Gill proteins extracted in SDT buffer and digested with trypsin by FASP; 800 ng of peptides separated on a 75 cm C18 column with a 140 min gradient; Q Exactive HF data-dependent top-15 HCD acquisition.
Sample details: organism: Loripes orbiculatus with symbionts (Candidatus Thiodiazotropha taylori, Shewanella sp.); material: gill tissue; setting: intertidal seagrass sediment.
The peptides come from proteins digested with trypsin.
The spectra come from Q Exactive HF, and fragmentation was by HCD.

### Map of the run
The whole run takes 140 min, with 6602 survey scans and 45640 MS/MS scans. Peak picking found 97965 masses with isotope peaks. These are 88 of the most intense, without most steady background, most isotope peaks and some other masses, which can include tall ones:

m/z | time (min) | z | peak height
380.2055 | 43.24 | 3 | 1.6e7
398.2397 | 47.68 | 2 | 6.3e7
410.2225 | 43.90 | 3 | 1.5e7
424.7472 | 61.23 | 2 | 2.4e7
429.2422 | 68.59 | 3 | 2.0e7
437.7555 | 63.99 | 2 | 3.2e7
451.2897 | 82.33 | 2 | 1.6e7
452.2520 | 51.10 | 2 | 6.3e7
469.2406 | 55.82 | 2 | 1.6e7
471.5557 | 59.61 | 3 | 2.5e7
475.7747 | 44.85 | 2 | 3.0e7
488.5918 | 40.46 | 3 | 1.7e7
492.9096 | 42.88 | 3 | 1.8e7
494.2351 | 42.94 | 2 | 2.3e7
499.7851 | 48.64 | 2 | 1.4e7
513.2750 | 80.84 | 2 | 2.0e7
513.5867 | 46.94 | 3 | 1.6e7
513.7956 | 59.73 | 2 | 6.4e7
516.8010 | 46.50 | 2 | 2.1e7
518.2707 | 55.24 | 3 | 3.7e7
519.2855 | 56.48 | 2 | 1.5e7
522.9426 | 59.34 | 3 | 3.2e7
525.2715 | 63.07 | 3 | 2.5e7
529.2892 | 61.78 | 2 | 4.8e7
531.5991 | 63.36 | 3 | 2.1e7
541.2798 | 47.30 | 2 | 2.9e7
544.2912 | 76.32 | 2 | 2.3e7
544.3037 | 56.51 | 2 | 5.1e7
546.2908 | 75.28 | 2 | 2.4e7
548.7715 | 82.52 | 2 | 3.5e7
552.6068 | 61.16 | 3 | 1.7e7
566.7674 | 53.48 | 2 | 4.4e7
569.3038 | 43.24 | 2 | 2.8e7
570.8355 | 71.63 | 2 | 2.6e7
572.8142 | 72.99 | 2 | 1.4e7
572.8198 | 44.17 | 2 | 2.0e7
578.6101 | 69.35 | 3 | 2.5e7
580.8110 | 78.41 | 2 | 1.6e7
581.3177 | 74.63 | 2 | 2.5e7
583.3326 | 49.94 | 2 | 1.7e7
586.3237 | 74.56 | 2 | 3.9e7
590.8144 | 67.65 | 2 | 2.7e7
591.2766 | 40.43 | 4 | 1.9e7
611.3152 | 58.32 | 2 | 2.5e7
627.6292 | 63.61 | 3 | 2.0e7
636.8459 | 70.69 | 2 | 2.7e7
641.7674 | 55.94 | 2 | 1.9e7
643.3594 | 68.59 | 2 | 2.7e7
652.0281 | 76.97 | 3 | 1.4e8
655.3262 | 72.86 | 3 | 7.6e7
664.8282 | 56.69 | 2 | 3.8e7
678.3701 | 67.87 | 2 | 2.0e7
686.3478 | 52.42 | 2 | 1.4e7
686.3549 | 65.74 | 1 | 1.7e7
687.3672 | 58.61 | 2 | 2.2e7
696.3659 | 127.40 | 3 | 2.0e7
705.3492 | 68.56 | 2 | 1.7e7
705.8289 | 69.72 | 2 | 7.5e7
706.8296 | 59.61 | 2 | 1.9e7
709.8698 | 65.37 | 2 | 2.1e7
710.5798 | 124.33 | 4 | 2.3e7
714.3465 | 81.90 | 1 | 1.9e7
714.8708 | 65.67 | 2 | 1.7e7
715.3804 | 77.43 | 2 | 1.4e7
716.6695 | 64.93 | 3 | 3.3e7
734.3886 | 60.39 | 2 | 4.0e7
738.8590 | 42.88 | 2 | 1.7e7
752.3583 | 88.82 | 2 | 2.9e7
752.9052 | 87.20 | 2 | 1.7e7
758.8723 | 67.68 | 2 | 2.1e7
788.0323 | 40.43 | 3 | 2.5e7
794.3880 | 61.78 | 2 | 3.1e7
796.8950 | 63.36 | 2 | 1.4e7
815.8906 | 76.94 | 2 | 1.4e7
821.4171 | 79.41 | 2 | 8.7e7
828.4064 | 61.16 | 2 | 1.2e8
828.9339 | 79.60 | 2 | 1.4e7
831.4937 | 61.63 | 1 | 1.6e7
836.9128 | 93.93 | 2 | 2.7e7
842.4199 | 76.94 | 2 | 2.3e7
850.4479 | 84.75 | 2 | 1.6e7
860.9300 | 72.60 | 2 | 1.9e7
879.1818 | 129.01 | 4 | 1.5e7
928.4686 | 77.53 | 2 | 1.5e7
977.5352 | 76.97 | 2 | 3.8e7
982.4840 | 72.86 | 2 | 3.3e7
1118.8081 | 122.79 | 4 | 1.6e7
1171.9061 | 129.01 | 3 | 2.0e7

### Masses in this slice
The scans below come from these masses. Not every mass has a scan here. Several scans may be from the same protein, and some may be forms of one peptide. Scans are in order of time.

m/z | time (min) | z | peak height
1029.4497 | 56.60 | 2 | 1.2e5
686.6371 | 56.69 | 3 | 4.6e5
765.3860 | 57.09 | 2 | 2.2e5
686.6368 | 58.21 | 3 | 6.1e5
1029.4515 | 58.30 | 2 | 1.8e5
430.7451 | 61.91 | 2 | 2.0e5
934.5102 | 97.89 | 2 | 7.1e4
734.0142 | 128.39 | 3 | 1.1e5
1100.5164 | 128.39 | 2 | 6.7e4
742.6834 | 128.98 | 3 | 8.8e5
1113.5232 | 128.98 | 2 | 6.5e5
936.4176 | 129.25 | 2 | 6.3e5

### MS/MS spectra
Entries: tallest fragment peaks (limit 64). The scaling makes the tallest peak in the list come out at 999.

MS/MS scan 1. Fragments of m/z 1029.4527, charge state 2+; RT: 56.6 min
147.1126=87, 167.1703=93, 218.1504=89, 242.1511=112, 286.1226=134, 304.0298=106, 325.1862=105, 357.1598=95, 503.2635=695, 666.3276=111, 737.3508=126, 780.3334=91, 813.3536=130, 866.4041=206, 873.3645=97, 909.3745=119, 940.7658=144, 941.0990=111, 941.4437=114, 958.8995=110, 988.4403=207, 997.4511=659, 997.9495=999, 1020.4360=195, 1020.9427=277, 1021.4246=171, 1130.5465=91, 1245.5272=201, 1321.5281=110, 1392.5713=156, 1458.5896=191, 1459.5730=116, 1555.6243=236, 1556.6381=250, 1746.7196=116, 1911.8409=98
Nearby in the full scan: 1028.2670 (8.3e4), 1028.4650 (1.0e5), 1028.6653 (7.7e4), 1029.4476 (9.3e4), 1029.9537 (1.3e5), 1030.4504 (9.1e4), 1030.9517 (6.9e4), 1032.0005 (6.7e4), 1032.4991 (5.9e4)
Best candidate: AAVAGETHEYTDM[Oxidation]YPGMAK (99%)
Source protein: Rubrerythrin family protein (JAZ07_10495, A0A9E4N3S5, Candidatus Thiodiazotropha)
Ions assigned:
m/z 147.1126: y1
m/z 218.1504: y2
m/z 503.2635: y5
m/z 666.3276: y6
m/z 813.3536: y7
m/z 1321.5281: y11
m/z 1458.5896: y12
m/z 780.3334: y13^2+
m/z 873.3645: y15^2+
m/z 242.1511: b3
m/z 737.3508: b8
m/z 866.4041: b9
m/z 1245.5272: b12
m/z 1392.5713: b13
m/z 1555.6243: b14
m/z 997.4511: precursor-CH4SO^2+
m/z 1020.4360: precursor-H2O^2+
m/z 1020.9427: precursor-NH3^2+
m/z 286.1226: int. PGM
m/z 357.1598: int. PGMA
m/z 997.9495: precursor-CH4SO^2+ isotope
m/z 1556.6381: b14 isotope

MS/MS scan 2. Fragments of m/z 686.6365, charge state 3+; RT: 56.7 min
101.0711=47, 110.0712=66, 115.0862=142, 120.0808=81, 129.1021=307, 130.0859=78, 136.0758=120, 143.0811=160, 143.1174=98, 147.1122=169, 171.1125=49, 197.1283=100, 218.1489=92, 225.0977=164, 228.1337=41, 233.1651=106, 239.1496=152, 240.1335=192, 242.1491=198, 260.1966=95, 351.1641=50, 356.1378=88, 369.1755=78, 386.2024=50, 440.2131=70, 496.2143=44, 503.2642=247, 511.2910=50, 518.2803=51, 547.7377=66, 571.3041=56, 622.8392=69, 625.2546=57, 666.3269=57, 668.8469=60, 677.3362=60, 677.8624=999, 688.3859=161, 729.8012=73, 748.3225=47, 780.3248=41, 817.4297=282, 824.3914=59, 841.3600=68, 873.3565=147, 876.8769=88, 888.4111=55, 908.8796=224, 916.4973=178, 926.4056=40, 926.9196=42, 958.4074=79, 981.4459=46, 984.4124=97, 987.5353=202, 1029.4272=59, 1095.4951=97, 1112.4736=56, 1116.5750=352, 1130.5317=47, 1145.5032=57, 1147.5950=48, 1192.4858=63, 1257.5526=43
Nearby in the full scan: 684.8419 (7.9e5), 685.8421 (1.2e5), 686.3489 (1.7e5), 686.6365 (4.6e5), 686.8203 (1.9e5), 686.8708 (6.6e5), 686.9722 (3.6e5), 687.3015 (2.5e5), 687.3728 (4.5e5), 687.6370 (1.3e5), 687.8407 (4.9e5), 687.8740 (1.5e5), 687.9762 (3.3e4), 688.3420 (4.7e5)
The same neutral mass as scan 1, in a different charge state and at about the same time. The peaks in common include scan 1's b3, y1, y2, y5, y6, y13^2+ and y15^2+.
Best candidate: AAVAGETHEYTDM[Oxidation]YPGMAK (99%)
Source protein: Rubrerythrin family protein (JAZ07_10495, A0A9E4N3S5, Candidatus Thiodiazotropha)
Ions assigned:
m/z 147.1122: y1
m/z 218.1489: y2
m/z 503.2642: y5
m/z 666.3269: y6
m/z 1029.4272: y9
m/z 1192.4858: y10
m/z 729.8012: y12^2+
m/z 780.3248: y13^2+
m/z 873.3565: y15^2+
m/z 908.8796: y16^2+
m/z 958.4074: y17^2+
m/z 143.0811: b2
m/z 242.1491: b3
m/z 369.1755: b8^2+
m/z 129.1021: y1-H2O
m/z 130.0859: y1-NH3
m/z 748.3225: y13-CH4SO^2+
m/z 841.3600: y15-CH4SO^2+
m/z 876.8769: y16-CH4SO^2+
m/z 926.4056: y17-CH4SO^2+
m/z 115.0862: a2
m/z 228.1337: int. VAG
m/z 110.0712: imm. H
m/z 136.0758: imm. Y

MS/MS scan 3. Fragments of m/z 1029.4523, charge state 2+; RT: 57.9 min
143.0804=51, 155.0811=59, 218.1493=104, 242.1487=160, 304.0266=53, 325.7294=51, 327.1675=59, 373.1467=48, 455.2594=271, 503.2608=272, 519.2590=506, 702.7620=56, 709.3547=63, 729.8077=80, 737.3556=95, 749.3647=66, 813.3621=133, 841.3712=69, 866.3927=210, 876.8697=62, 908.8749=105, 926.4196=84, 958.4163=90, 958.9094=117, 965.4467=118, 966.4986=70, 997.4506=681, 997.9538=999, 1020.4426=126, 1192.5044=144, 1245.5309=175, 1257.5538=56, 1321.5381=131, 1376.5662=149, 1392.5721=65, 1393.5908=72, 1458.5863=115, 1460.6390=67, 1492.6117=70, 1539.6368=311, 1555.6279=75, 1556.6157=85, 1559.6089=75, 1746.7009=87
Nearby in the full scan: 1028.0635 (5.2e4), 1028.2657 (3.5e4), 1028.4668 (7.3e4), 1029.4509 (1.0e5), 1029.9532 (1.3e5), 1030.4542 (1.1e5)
Same precursor as scan 1. A modification may sit on another residue here, which would move the fragments between the two sites. The peaks in common include scan 1's b3, b8, b9, b12, y2, y7, y11 and y12.
Best candidate: AAVAGETHEYTDMYPGM[Oxidation]AK (90%)
Source protein: Rubrerythrin family protein (JAZ07_10495, A0A9E4N3S5, Candidatus Thiodiazotropha)
Ions assigned:
m/z 218.1493: y2
m/z 519.2590: y5
m/z 813.3621: y7
m/z 1192.5044: y10
m/z 1321.5381: y11
m/z 1458.5863: y12
m/z 729.8077: y12^2+
m/z 908.8749: y16^2+
m/z 958.4163: y17^2+
m/z 143.0804: b2
m/z 242.1487: b3
m/z 737.3556: b8
m/z 866.3927: b9
m/z 1245.5309: b12
m/z 1376.5662: b13
m/z 1539.6368: b14
m/z 455.2594: y5-CH4SO
m/z 749.3647: y7-CH4SO
m/z 997.4506: precursor-CH4SO^2+
m/z 1020.4426: precursor-H2O^2+
m/z 155.0811: int. PG
m/z 958.9094: y17^2+ isotope
m/z 997.9538: precursor-CH4SO^2+ isotope

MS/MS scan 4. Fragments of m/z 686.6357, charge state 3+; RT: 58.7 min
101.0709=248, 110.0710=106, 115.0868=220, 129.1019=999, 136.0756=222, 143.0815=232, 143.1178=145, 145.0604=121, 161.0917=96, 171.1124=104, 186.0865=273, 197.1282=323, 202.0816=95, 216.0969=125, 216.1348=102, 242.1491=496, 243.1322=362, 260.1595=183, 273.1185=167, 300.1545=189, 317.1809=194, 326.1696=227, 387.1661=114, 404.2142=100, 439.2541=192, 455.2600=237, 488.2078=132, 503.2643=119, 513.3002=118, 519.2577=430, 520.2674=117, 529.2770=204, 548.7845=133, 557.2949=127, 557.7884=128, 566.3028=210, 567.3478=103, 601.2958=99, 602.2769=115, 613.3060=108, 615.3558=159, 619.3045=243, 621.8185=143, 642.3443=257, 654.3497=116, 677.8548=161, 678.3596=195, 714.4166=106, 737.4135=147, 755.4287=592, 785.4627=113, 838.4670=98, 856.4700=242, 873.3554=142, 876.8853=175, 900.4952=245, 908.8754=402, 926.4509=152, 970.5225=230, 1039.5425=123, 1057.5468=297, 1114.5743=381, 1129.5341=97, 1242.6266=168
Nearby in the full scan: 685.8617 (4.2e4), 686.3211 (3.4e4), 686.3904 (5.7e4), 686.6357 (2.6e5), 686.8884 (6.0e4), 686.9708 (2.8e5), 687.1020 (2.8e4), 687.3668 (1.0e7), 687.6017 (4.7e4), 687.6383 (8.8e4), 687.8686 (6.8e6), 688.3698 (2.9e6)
Same precursor as scan 2, but 2 min later. A modification may sit on another residue here, which would move the fragments between the two sites. The peaks in common include scan 2's b2, b3, y15^2+ and y16^2+.
Best candidate: AAVAGETHEYTDMYPGM[Oxidation]AK (55%)
Source protein: Rubrerythrin family protein (JAZ07_10495, A0A9E4N3S5, Candidatus Thiodiazotropha), if the peptide is right
Ions assigned:
m/z 519.2577: y5
m/z 873.3554: y15^2+
m/z 908.8754: y16^2+
m/z 143.0815: b2
m/z 242.1491: b3
m/z 129.1019: y1-H2O
m/z 455.2600: y5-CH4SO
m/z 115.0868: a2
m/z 110.0710: imm. H
m/z 136.0756: imm. Y

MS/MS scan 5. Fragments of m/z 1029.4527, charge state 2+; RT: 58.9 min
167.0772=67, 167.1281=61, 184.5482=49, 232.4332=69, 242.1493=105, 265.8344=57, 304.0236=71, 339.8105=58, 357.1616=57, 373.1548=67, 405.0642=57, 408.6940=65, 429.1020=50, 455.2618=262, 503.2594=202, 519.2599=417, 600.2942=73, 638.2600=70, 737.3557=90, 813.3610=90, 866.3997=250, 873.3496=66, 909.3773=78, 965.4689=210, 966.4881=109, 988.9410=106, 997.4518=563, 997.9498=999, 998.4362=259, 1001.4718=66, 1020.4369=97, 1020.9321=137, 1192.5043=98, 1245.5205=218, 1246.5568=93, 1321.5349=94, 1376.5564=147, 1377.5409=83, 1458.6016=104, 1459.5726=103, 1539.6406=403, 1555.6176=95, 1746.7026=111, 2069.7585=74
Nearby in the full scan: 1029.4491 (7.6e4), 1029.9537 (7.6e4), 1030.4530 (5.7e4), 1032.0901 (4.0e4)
Same precursor as scan 1, but 2 min later. A modification may sit on another residue here, which would move the fragments between the two sites. Shared peaks include scan 1's b3, b8, b9, b12, y7, y11, y12 and y15^2+.
Best candidate: AAVAGETHEYTDMYPGM[Oxidation]AK (85%)
Source protein: Rubrerythrin family protein (JAZ07_10495, A0A9E4N3S5, Candidatus Thiodiazotropha)
Ions assigned:
m/z 519.2599: y5
m/z 813.3610: y7
m/z 1192.5043: y10
m/z 1321.5349: y11
m/z 1458.6016: y12
m/z 873.3496: y15^2+
m/z 242.1493: b3
m/z 600.2942: b7
m/z 737.3557: b8
m/z 866.3997: b9
m/z 1245.5205: b12
m/z 1376.5564: b13
m/z 1539.6406: b14
m/z 455.2618: y5-CH4SO
m/z 997.4518: precursor-CH4SO^2+
m/z 1020.4369: precursor-H2O^2+
m/z 1020.9321: precursor-NH3^2+
m/z 373.1548: int. PGM[Oxidation]A
m/z 997.9498: precursor-CH4SO^2+ isotope

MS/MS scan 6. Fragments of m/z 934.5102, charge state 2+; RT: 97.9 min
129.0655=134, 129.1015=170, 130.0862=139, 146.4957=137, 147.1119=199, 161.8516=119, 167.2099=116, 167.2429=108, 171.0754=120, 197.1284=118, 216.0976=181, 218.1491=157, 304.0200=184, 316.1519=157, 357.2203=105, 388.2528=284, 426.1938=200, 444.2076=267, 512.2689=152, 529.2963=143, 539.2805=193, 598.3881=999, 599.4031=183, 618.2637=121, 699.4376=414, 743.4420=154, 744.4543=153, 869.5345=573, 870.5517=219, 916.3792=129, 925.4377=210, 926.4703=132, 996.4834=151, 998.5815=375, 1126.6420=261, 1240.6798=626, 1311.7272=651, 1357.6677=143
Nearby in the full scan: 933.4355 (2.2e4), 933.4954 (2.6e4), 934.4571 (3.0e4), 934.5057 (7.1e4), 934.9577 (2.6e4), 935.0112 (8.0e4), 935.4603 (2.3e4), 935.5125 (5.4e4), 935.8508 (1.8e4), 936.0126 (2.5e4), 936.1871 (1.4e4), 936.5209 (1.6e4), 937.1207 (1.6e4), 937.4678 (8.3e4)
Best candidate: GASLDIANQEGLTPLGLAK (99%)
Source protein: Ankyrin repeat domain-containing protein (JAZ07_19545, A0A9E4T437, Candidatus Thiodiazotropha)
Ions assigned:
m/z 147.1119: y1
m/z 218.1491: y2
m/z 388.2528: y4
m/z 598.3881: y6
m/z 699.4376: y7
m/z 869.5345: y9
m/z 998.5815: y10
m/z 1126.6420: y11
m/z 1240.6798: y12
m/z 1311.7272: y13
m/z 129.0655: b2
m/z 216.0976: b3
m/z 444.2076: b5
m/z 129.1015: y1-H2O
m/z 130.0862: y1-NH3
m/z 426.1938: b5-H2O
m/z 539.2805: b6-H2O

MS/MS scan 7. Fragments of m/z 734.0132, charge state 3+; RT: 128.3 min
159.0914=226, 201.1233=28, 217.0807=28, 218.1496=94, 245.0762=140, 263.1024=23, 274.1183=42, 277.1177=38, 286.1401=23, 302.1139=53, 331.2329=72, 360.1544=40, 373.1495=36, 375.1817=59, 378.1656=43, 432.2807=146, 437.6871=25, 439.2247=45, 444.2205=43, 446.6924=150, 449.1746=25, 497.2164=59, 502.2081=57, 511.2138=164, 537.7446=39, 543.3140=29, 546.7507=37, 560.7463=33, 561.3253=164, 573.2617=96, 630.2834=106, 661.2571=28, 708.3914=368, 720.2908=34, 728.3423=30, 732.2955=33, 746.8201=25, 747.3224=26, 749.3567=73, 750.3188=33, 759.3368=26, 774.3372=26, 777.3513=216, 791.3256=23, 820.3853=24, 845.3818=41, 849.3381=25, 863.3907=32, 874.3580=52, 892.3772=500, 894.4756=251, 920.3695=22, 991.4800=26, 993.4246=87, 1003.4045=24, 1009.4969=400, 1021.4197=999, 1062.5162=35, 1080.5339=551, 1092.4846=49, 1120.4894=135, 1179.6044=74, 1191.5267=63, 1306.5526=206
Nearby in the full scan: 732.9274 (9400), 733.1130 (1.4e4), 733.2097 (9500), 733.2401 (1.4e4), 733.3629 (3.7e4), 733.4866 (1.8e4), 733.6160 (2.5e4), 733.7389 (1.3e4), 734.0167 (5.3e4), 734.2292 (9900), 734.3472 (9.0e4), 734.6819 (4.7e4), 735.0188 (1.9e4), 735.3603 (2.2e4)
Best candidate: TARDEGFDEVADWFETLAK (99%)
Source protein: Rubrerythrin family protein (JAZ07_10495, A0A9E4N3S5, Candidatus Thiodiazotropha)
Ions assigned:
m/z 218.1496: y2
m/z 331.2329: y3
m/z 432.2807: y4
m/z 561.3253: y5
m/z 708.3914: y6
m/z 894.4756: y7
m/z 1009.4969: y8
m/z 1080.5339: y9
m/z 1179.6044: y10
m/z 444.2205: b4
m/z 573.2617: b5
m/z 630.2834: b6
m/z 777.3513: b7
m/z 892.3772: b8
m/z 446.6924: b8^2+
m/z 1021.4197: b9
m/z 511.2138: b9^2+
m/z 1120.4894: b10
m/z 560.7463: b10^2+
m/z 1191.5267: b11
m/z 1306.5526: b12
m/z 746.8201: b13^2+
m/z 201.1233: y2-NH3
m/z 543.3140: y5-H2O
m/z 439.2247: y7-NH3^2+
m/z 991.4800: y8-H2O
m/z 1062.5162: y9-H2O
m/z 759.3368: b7-H2O
m/z 437.6871: b8-H2O^2+
m/z 1003.4045: b9-H2O
m/z 502.2081: b9-H2O^2+
m/z 749.3567: a7
m/z 993.4246: a9
m/z 217.0807: int. DE-CO
m/z 245.0762: int. DE
m/z 263.1024: int. FD
m/z 274.1183: int. DW-CO
m/z 277.1177: int. FE
m/z 286.1401: int. VAD
m/z 302.1139: int. DW
m/z 360.1544: int. FET-H2O
m/z 373.1495: int. ADW
m/z 378.1656: int. FET
m/z 159.0914: imm. W
m/z 747.3224: b13^2+ isotope

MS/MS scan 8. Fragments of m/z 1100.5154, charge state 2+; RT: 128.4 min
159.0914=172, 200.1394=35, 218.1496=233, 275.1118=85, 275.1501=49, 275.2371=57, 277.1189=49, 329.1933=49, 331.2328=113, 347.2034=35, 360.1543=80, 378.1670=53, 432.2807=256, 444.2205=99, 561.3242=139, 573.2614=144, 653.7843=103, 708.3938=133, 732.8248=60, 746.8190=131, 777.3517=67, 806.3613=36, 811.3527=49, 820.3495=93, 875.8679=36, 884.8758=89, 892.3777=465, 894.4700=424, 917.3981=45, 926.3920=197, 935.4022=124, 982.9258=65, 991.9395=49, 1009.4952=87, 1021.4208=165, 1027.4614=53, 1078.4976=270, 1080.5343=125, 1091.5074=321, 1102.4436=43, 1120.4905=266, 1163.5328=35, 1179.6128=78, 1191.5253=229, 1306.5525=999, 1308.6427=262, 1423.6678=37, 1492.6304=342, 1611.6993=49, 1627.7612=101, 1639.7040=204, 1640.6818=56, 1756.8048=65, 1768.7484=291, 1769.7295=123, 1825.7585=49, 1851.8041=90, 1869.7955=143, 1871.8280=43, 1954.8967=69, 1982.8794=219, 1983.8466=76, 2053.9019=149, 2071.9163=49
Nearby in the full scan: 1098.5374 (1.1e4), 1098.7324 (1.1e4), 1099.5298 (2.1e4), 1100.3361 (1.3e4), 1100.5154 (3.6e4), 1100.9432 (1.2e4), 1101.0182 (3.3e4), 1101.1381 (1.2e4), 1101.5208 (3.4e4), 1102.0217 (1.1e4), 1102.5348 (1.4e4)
Same neutral mass as scan 7, in a different charge state and at about the same time. The peaks in common include scan 7's y3, y4, y5, y6, y7, y8, y9 and y10.
Best candidate: TARDEGFDEVADWFETLAK (99%)
Source protein: Rubrerythrin family protein (JAZ07_10495, A0A9E4N3S5, Candidatus Thiodiazotropha)
Ions assigned:
m/z 218.1496: y2
m/z 331.2328: y3
m/z 432.2807: y4
m/z 561.3242: y5
m/z 708.3938: y6
m/z 894.4700: y7
m/z 1009.4952: y8
m/z 1080.5343: y9
m/z 1179.6128: y10
m/z 1308.6427: y11
m/z 1423.6678: y12
m/z 1627.7612: y14
m/z 1756.8048: y15
m/z 1871.8280: y16
m/z 329.1933: b3
m/z 444.2205: b4
m/z 573.2614: b5
m/z 777.3517: b7
m/z 892.3777: b8
m/z 1021.4208: b9
m/z 1120.4905: b10
m/z 1191.5253: b11
m/z 1306.5525: b12
m/z 653.7843: b12^2+
m/z 1492.6304: b13
m/z 746.8190: b13^2+
m/z 1639.7040: b14
m/z 820.3495: b14^2+
m/z 1768.7484: b15
m/z 884.8758: b15^2+
m/z 1869.7955: b16
m/z 935.4022: b16^2+
m/z 1982.8794: b17
m/z 991.9395: b17^2+
m/z 2053.9019: b18
m/z 1027.4614: b18^2+
m/z 200.1394: y2-H2O
m/z 811.3527: b14-H2O^2+
m/z 875.8679: b15-H2O^2+
m/z 926.3920: b16-H2O^2+
m/z 982.9258: b17-H2O^2+
m/z 1163.5328: a11
m/z 1611.6993: a14
m/z 1091.5074: precursor-H2O^2+
m/z 277.1189: int. FE
m/z 360.1543: int. FET-H2O
m/z 378.1670: int. FET
m/z 159.0914: imm. W

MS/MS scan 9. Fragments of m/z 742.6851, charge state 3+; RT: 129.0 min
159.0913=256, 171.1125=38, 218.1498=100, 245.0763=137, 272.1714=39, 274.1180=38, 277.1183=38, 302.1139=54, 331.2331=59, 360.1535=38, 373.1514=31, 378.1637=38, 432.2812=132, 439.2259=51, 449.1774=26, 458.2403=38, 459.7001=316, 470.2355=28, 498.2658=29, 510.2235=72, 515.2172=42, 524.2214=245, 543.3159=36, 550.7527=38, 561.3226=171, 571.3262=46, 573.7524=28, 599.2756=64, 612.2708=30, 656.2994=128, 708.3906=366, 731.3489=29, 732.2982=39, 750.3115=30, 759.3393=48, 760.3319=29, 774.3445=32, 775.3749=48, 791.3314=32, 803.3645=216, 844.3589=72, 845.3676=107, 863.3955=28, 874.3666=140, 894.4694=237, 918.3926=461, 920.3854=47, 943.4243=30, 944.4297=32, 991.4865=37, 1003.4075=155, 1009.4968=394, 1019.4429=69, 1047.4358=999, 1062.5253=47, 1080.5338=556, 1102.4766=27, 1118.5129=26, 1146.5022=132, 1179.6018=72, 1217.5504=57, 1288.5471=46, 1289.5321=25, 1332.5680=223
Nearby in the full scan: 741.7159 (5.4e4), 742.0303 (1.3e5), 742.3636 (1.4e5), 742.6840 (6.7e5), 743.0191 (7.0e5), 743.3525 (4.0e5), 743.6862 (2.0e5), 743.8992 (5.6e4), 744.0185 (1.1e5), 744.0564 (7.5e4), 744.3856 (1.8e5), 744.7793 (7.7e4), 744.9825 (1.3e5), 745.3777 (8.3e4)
Relative to scan 7, the neutral mass is about 26.02 Da heavier. Shared peaks include scan 7's y3, y4, y5, y6, y7, y8, y9 and y10. Moved by the same mass: that scan's b4 to 470.2355, b5 to 599.2756, b6 to 656.2994, b7 to 803.3645, b8 to 918.3926.
Best candidate: [Delta:H(2)C(2)]-TARDEGFDEVADWFETLAK (70%)
Source protein: Rubrerythrin family protein (JAZ07_10495, A0A9E4N3S5, Candidatus Thiodiazotropha), if the peptide is right
Ions assigned:
m/z 218.1498: y2
m/z 331.2331: y3
m/z 432.2812: y4
m/z 561.3226: y5
m/z 708.3906: y6
m/z 894.4694: y7
m/z 1009.4968: y8
m/z 1080.5338: y9
m/z 1179.6018: y10
m/z 470.2355: b4
m/z 599.2756: b5
m/z 656.2994: b6
m/z 803.3645: b7
m/z 918.3926: b8
m/z 459.7001: b8^2+
m/z 1047.4358: b9
m/z 524.2214: b9^2+
m/z 1146.5022: b10
m/z 573.7524: b10^2+
m/z 1217.5504: b11
m/z 1332.5680: b12
m/z 543.3159: y5-H2O
m/z 439.2259: y7-NH3^2+
m/z 991.4865: y8-H2O
m/z 1062.5253: y9-H2O
m/z 515.2172: b9-H2O^2+
m/z 171.1125: a2
m/z 775.3749: a7
m/z 1019.4429: a9
m/z 1118.5129: a10
m/z 245.0763: int. DE
m/z 274.1180: int. DW-CO
m/z 277.1183: int. FE
m/z 302.1139: int. DW
m/z 360.1535: int. FET-H2O
m/z 373.1514: int. ADW
m/z 378.1637: int. FET
m/z 449.1774: int. DWF
m/z 159.0913: imm. W

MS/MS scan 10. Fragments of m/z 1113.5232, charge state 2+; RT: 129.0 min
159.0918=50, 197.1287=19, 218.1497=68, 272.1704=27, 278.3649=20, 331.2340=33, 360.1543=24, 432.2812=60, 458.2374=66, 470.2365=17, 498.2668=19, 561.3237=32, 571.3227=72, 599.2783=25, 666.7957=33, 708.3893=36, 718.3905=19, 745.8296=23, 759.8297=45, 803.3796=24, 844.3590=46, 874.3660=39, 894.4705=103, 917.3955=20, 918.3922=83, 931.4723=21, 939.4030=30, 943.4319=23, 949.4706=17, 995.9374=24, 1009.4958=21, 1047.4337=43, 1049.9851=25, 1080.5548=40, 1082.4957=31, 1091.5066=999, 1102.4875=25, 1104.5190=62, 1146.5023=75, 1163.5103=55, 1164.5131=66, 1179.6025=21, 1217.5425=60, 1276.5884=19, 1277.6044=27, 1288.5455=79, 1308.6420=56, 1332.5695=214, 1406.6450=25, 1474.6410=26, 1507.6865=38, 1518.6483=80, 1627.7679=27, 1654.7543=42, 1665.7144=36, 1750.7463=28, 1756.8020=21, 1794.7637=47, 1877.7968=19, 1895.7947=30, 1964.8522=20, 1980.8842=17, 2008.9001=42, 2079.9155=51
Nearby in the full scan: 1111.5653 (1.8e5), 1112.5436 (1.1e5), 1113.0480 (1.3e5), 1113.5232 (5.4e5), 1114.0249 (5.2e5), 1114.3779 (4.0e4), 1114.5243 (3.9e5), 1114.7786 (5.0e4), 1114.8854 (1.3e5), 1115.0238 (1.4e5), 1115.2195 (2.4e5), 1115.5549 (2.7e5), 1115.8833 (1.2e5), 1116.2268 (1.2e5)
Relative to scan 7, this peptide measures about 26.01 Da heavier. Recurring here: that scan's y2, y3, y4, y5, y6, y7, y8 and y10. Shifted by that mass: scan 7's b4 to 470.2365, b5 to 599.2783, b7 to 803.3796, b8 to 918.3922, b9 to 1047.4337.
Best candidate: [Delta:H(2)C(2)]-TARDEGFDEVADWFETLAK (65%)
Source protein: Rubrerythrin family protein (JAZ07_10495, A0A9E4N3S5, Candidatus Thiodiazotropha), if the peptide is right
Ions assigned:
m/z 218.1497: y2
m/z 331.2340: y3
m/z 432.2812: y4
m/z 561.3237: y5
m/z 708.3893: y6
m/z 894.4705: y7
m/z 1009.4958: y8
m/z 1179.6025: y10
m/z 1308.6420: y11
m/z 1627.7679: y14
m/z 1756.8020: y15
m/z 1049.9851: y18^2+
m/z 470.2365: b4
m/z 599.2783: b5
m/z 803.3796: b7
m/z 918.3922: b8
m/z 1047.4337: b9
m/z 1146.5023: b10
m/z 1217.5425: b11
m/z 1332.5695: b12
m/z 666.7957: b12^2+
m/z 1518.6483: b13
m/z 759.8297: b13^2+
m/z 1665.7144: b14
m/z 1794.7637: b15
m/z 1895.7947: b16
m/z 2008.9001: b17
m/z 2079.9155: b18
m/z 1406.6450: y12-NH3
m/z 1877.7968: b16-H2O
m/z 939.4030: b16-H2O^2+
m/z 995.9374: b17-H2O^2+
m/z 1980.8842: a17
m/z 1104.5190: precursor-H2O^2+
m/z 159.0918: imm. W

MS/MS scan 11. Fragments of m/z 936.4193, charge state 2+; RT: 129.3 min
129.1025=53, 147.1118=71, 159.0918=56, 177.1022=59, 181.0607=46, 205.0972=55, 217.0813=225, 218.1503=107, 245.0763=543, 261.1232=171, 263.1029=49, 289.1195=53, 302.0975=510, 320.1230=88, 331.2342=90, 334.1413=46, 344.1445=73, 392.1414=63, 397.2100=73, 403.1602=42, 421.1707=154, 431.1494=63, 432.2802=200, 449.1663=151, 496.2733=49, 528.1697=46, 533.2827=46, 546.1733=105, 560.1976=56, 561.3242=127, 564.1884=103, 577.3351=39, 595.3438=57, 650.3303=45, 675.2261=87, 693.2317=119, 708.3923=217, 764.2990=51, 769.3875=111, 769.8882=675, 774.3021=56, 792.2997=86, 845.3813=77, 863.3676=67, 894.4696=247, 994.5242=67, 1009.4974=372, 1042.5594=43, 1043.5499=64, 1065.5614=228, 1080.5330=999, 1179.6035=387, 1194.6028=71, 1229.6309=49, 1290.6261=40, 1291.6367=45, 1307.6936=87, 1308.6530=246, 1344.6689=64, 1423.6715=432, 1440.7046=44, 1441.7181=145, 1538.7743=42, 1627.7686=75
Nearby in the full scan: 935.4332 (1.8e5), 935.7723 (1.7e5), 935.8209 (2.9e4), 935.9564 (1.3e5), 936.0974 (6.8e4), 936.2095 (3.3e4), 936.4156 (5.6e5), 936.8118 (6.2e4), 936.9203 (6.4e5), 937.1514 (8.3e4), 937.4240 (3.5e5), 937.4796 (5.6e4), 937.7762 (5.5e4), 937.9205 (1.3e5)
Against scan 8, the neutral mass is about 328.19 Da lighter. Recurring here: scan 8's y6, y7, y8, y9, y10, y11, y12 and y14. Moved by the same mass: that scan's b5 to 245.0763 (b2 here), b7 to 449.1663 (b4 here), b8 to 564.1884 (b5 here), b9 to 693.2317 (b6 here), b10 to 792.2997 (b7 here).
Best candidate: DEGFDEVADWFETLAK (99%)
Source protein: Rubrerythrin family protein (JAZ07_10495, A0A9E4N3S5, Candidatus Thiodiazotropha)
Ions assigned:
m/z 147.1118: y1
m/z 218.1503: y2
m/z 331.2342: y3
m/z 432.2802: y4
m/z 561.3242: y5
m/z 708.3923: y6
m/z 894.4696: y7
m/z 1009.4974: y8
m/z 1080.5330: y9
m/z 1179.6035: y10
m/z 1308.6530: y11
m/z 1423.6715: y12
m/z 1627.7686: y14
m/z 245.0763: b2
m/z 302.0975: b3
m/z 449.1663: b4
m/z 564.1884: b5
m/z 693.2317: b6
m/z 792.2997: b7
m/z 129.1025: y1-H2O
m/z 1290.6261: y11-H2O
m/z 675.2261: b6-H2O
m/z 217.0813: a2
m/z 421.1707: a4
m/z 177.1022: int. GF-CO
m/z 205.0972: int. GF
m/z 263.1029: int. FD
m/z 320.1230: int. GFD
m/z 334.1413: int. EGF
m/z 344.1445: int. DEV
m/z 392.1414: int. FDE
m/z 159.0918: imm. W
m/z 1291.6367: y11-H2O isotope

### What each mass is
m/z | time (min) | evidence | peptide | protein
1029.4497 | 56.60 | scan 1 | AAVAGETHEYTDM[Oxidation]YPGMAK | Rubrerythrin family protein (A0A9E4N3S5)
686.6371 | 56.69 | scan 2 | AAVAGETHEYTDM[Oxidation]YPGMAK | Rubrerythrin family protein (A0A9E4N3S5)
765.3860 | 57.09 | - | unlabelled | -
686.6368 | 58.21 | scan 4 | AAVAGETHEYTDMYPGM[Oxidation]AK (uncertain) | Rubrerythrin family protein (A0A9E4N3S5), if the peptide is right
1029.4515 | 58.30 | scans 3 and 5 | AAVAGETHEYTDMYPGM[Oxidation]AK | Rubrerythrin family protein (A0A9E4N3S5)
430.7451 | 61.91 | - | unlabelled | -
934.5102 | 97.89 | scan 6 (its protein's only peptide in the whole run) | GASLDIANQEGLTPLGLAK | Ankyrin repeat domain-containing protein (A0A9E4T437) (rests on one peptide)
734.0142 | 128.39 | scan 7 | TARDEGFDEVADWFETLAK | Rubrerythrin family protein (A0A9E4N3S5)
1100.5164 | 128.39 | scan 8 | TARDEGFDEVADWFETLAK | Rubrerythrin family protein (A0A9E4N3S5)
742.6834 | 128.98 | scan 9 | [Delta:H(2)C(2)]-TARDEGFDEVADWFETLAK (uncertain) | Rubrerythrin family protein (A0A9E4N3S5), if the peptide is right
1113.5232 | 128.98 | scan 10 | [Delta:H(2)C(2)]-TARDEGFDEVADWFETLAK (uncertain) | Rubrerythrin family protein (A0A9E4N3S5), if the peptide is right
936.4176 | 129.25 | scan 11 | DEGFDEVADWFETLAK | Rubrerythrin family protein (A0A9E4N3S5)

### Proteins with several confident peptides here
- Scans 1, 2, 3, 5, 7, 8 and 11: 3 peptides of Rubrerythrin family protein (JAZ07_10495, A0A9E4N3S5, Candidatus Thiodiazotropha). These scans cover residues 84-121 of its 138 residues. Scans 4, 9 and 10 may belong here too.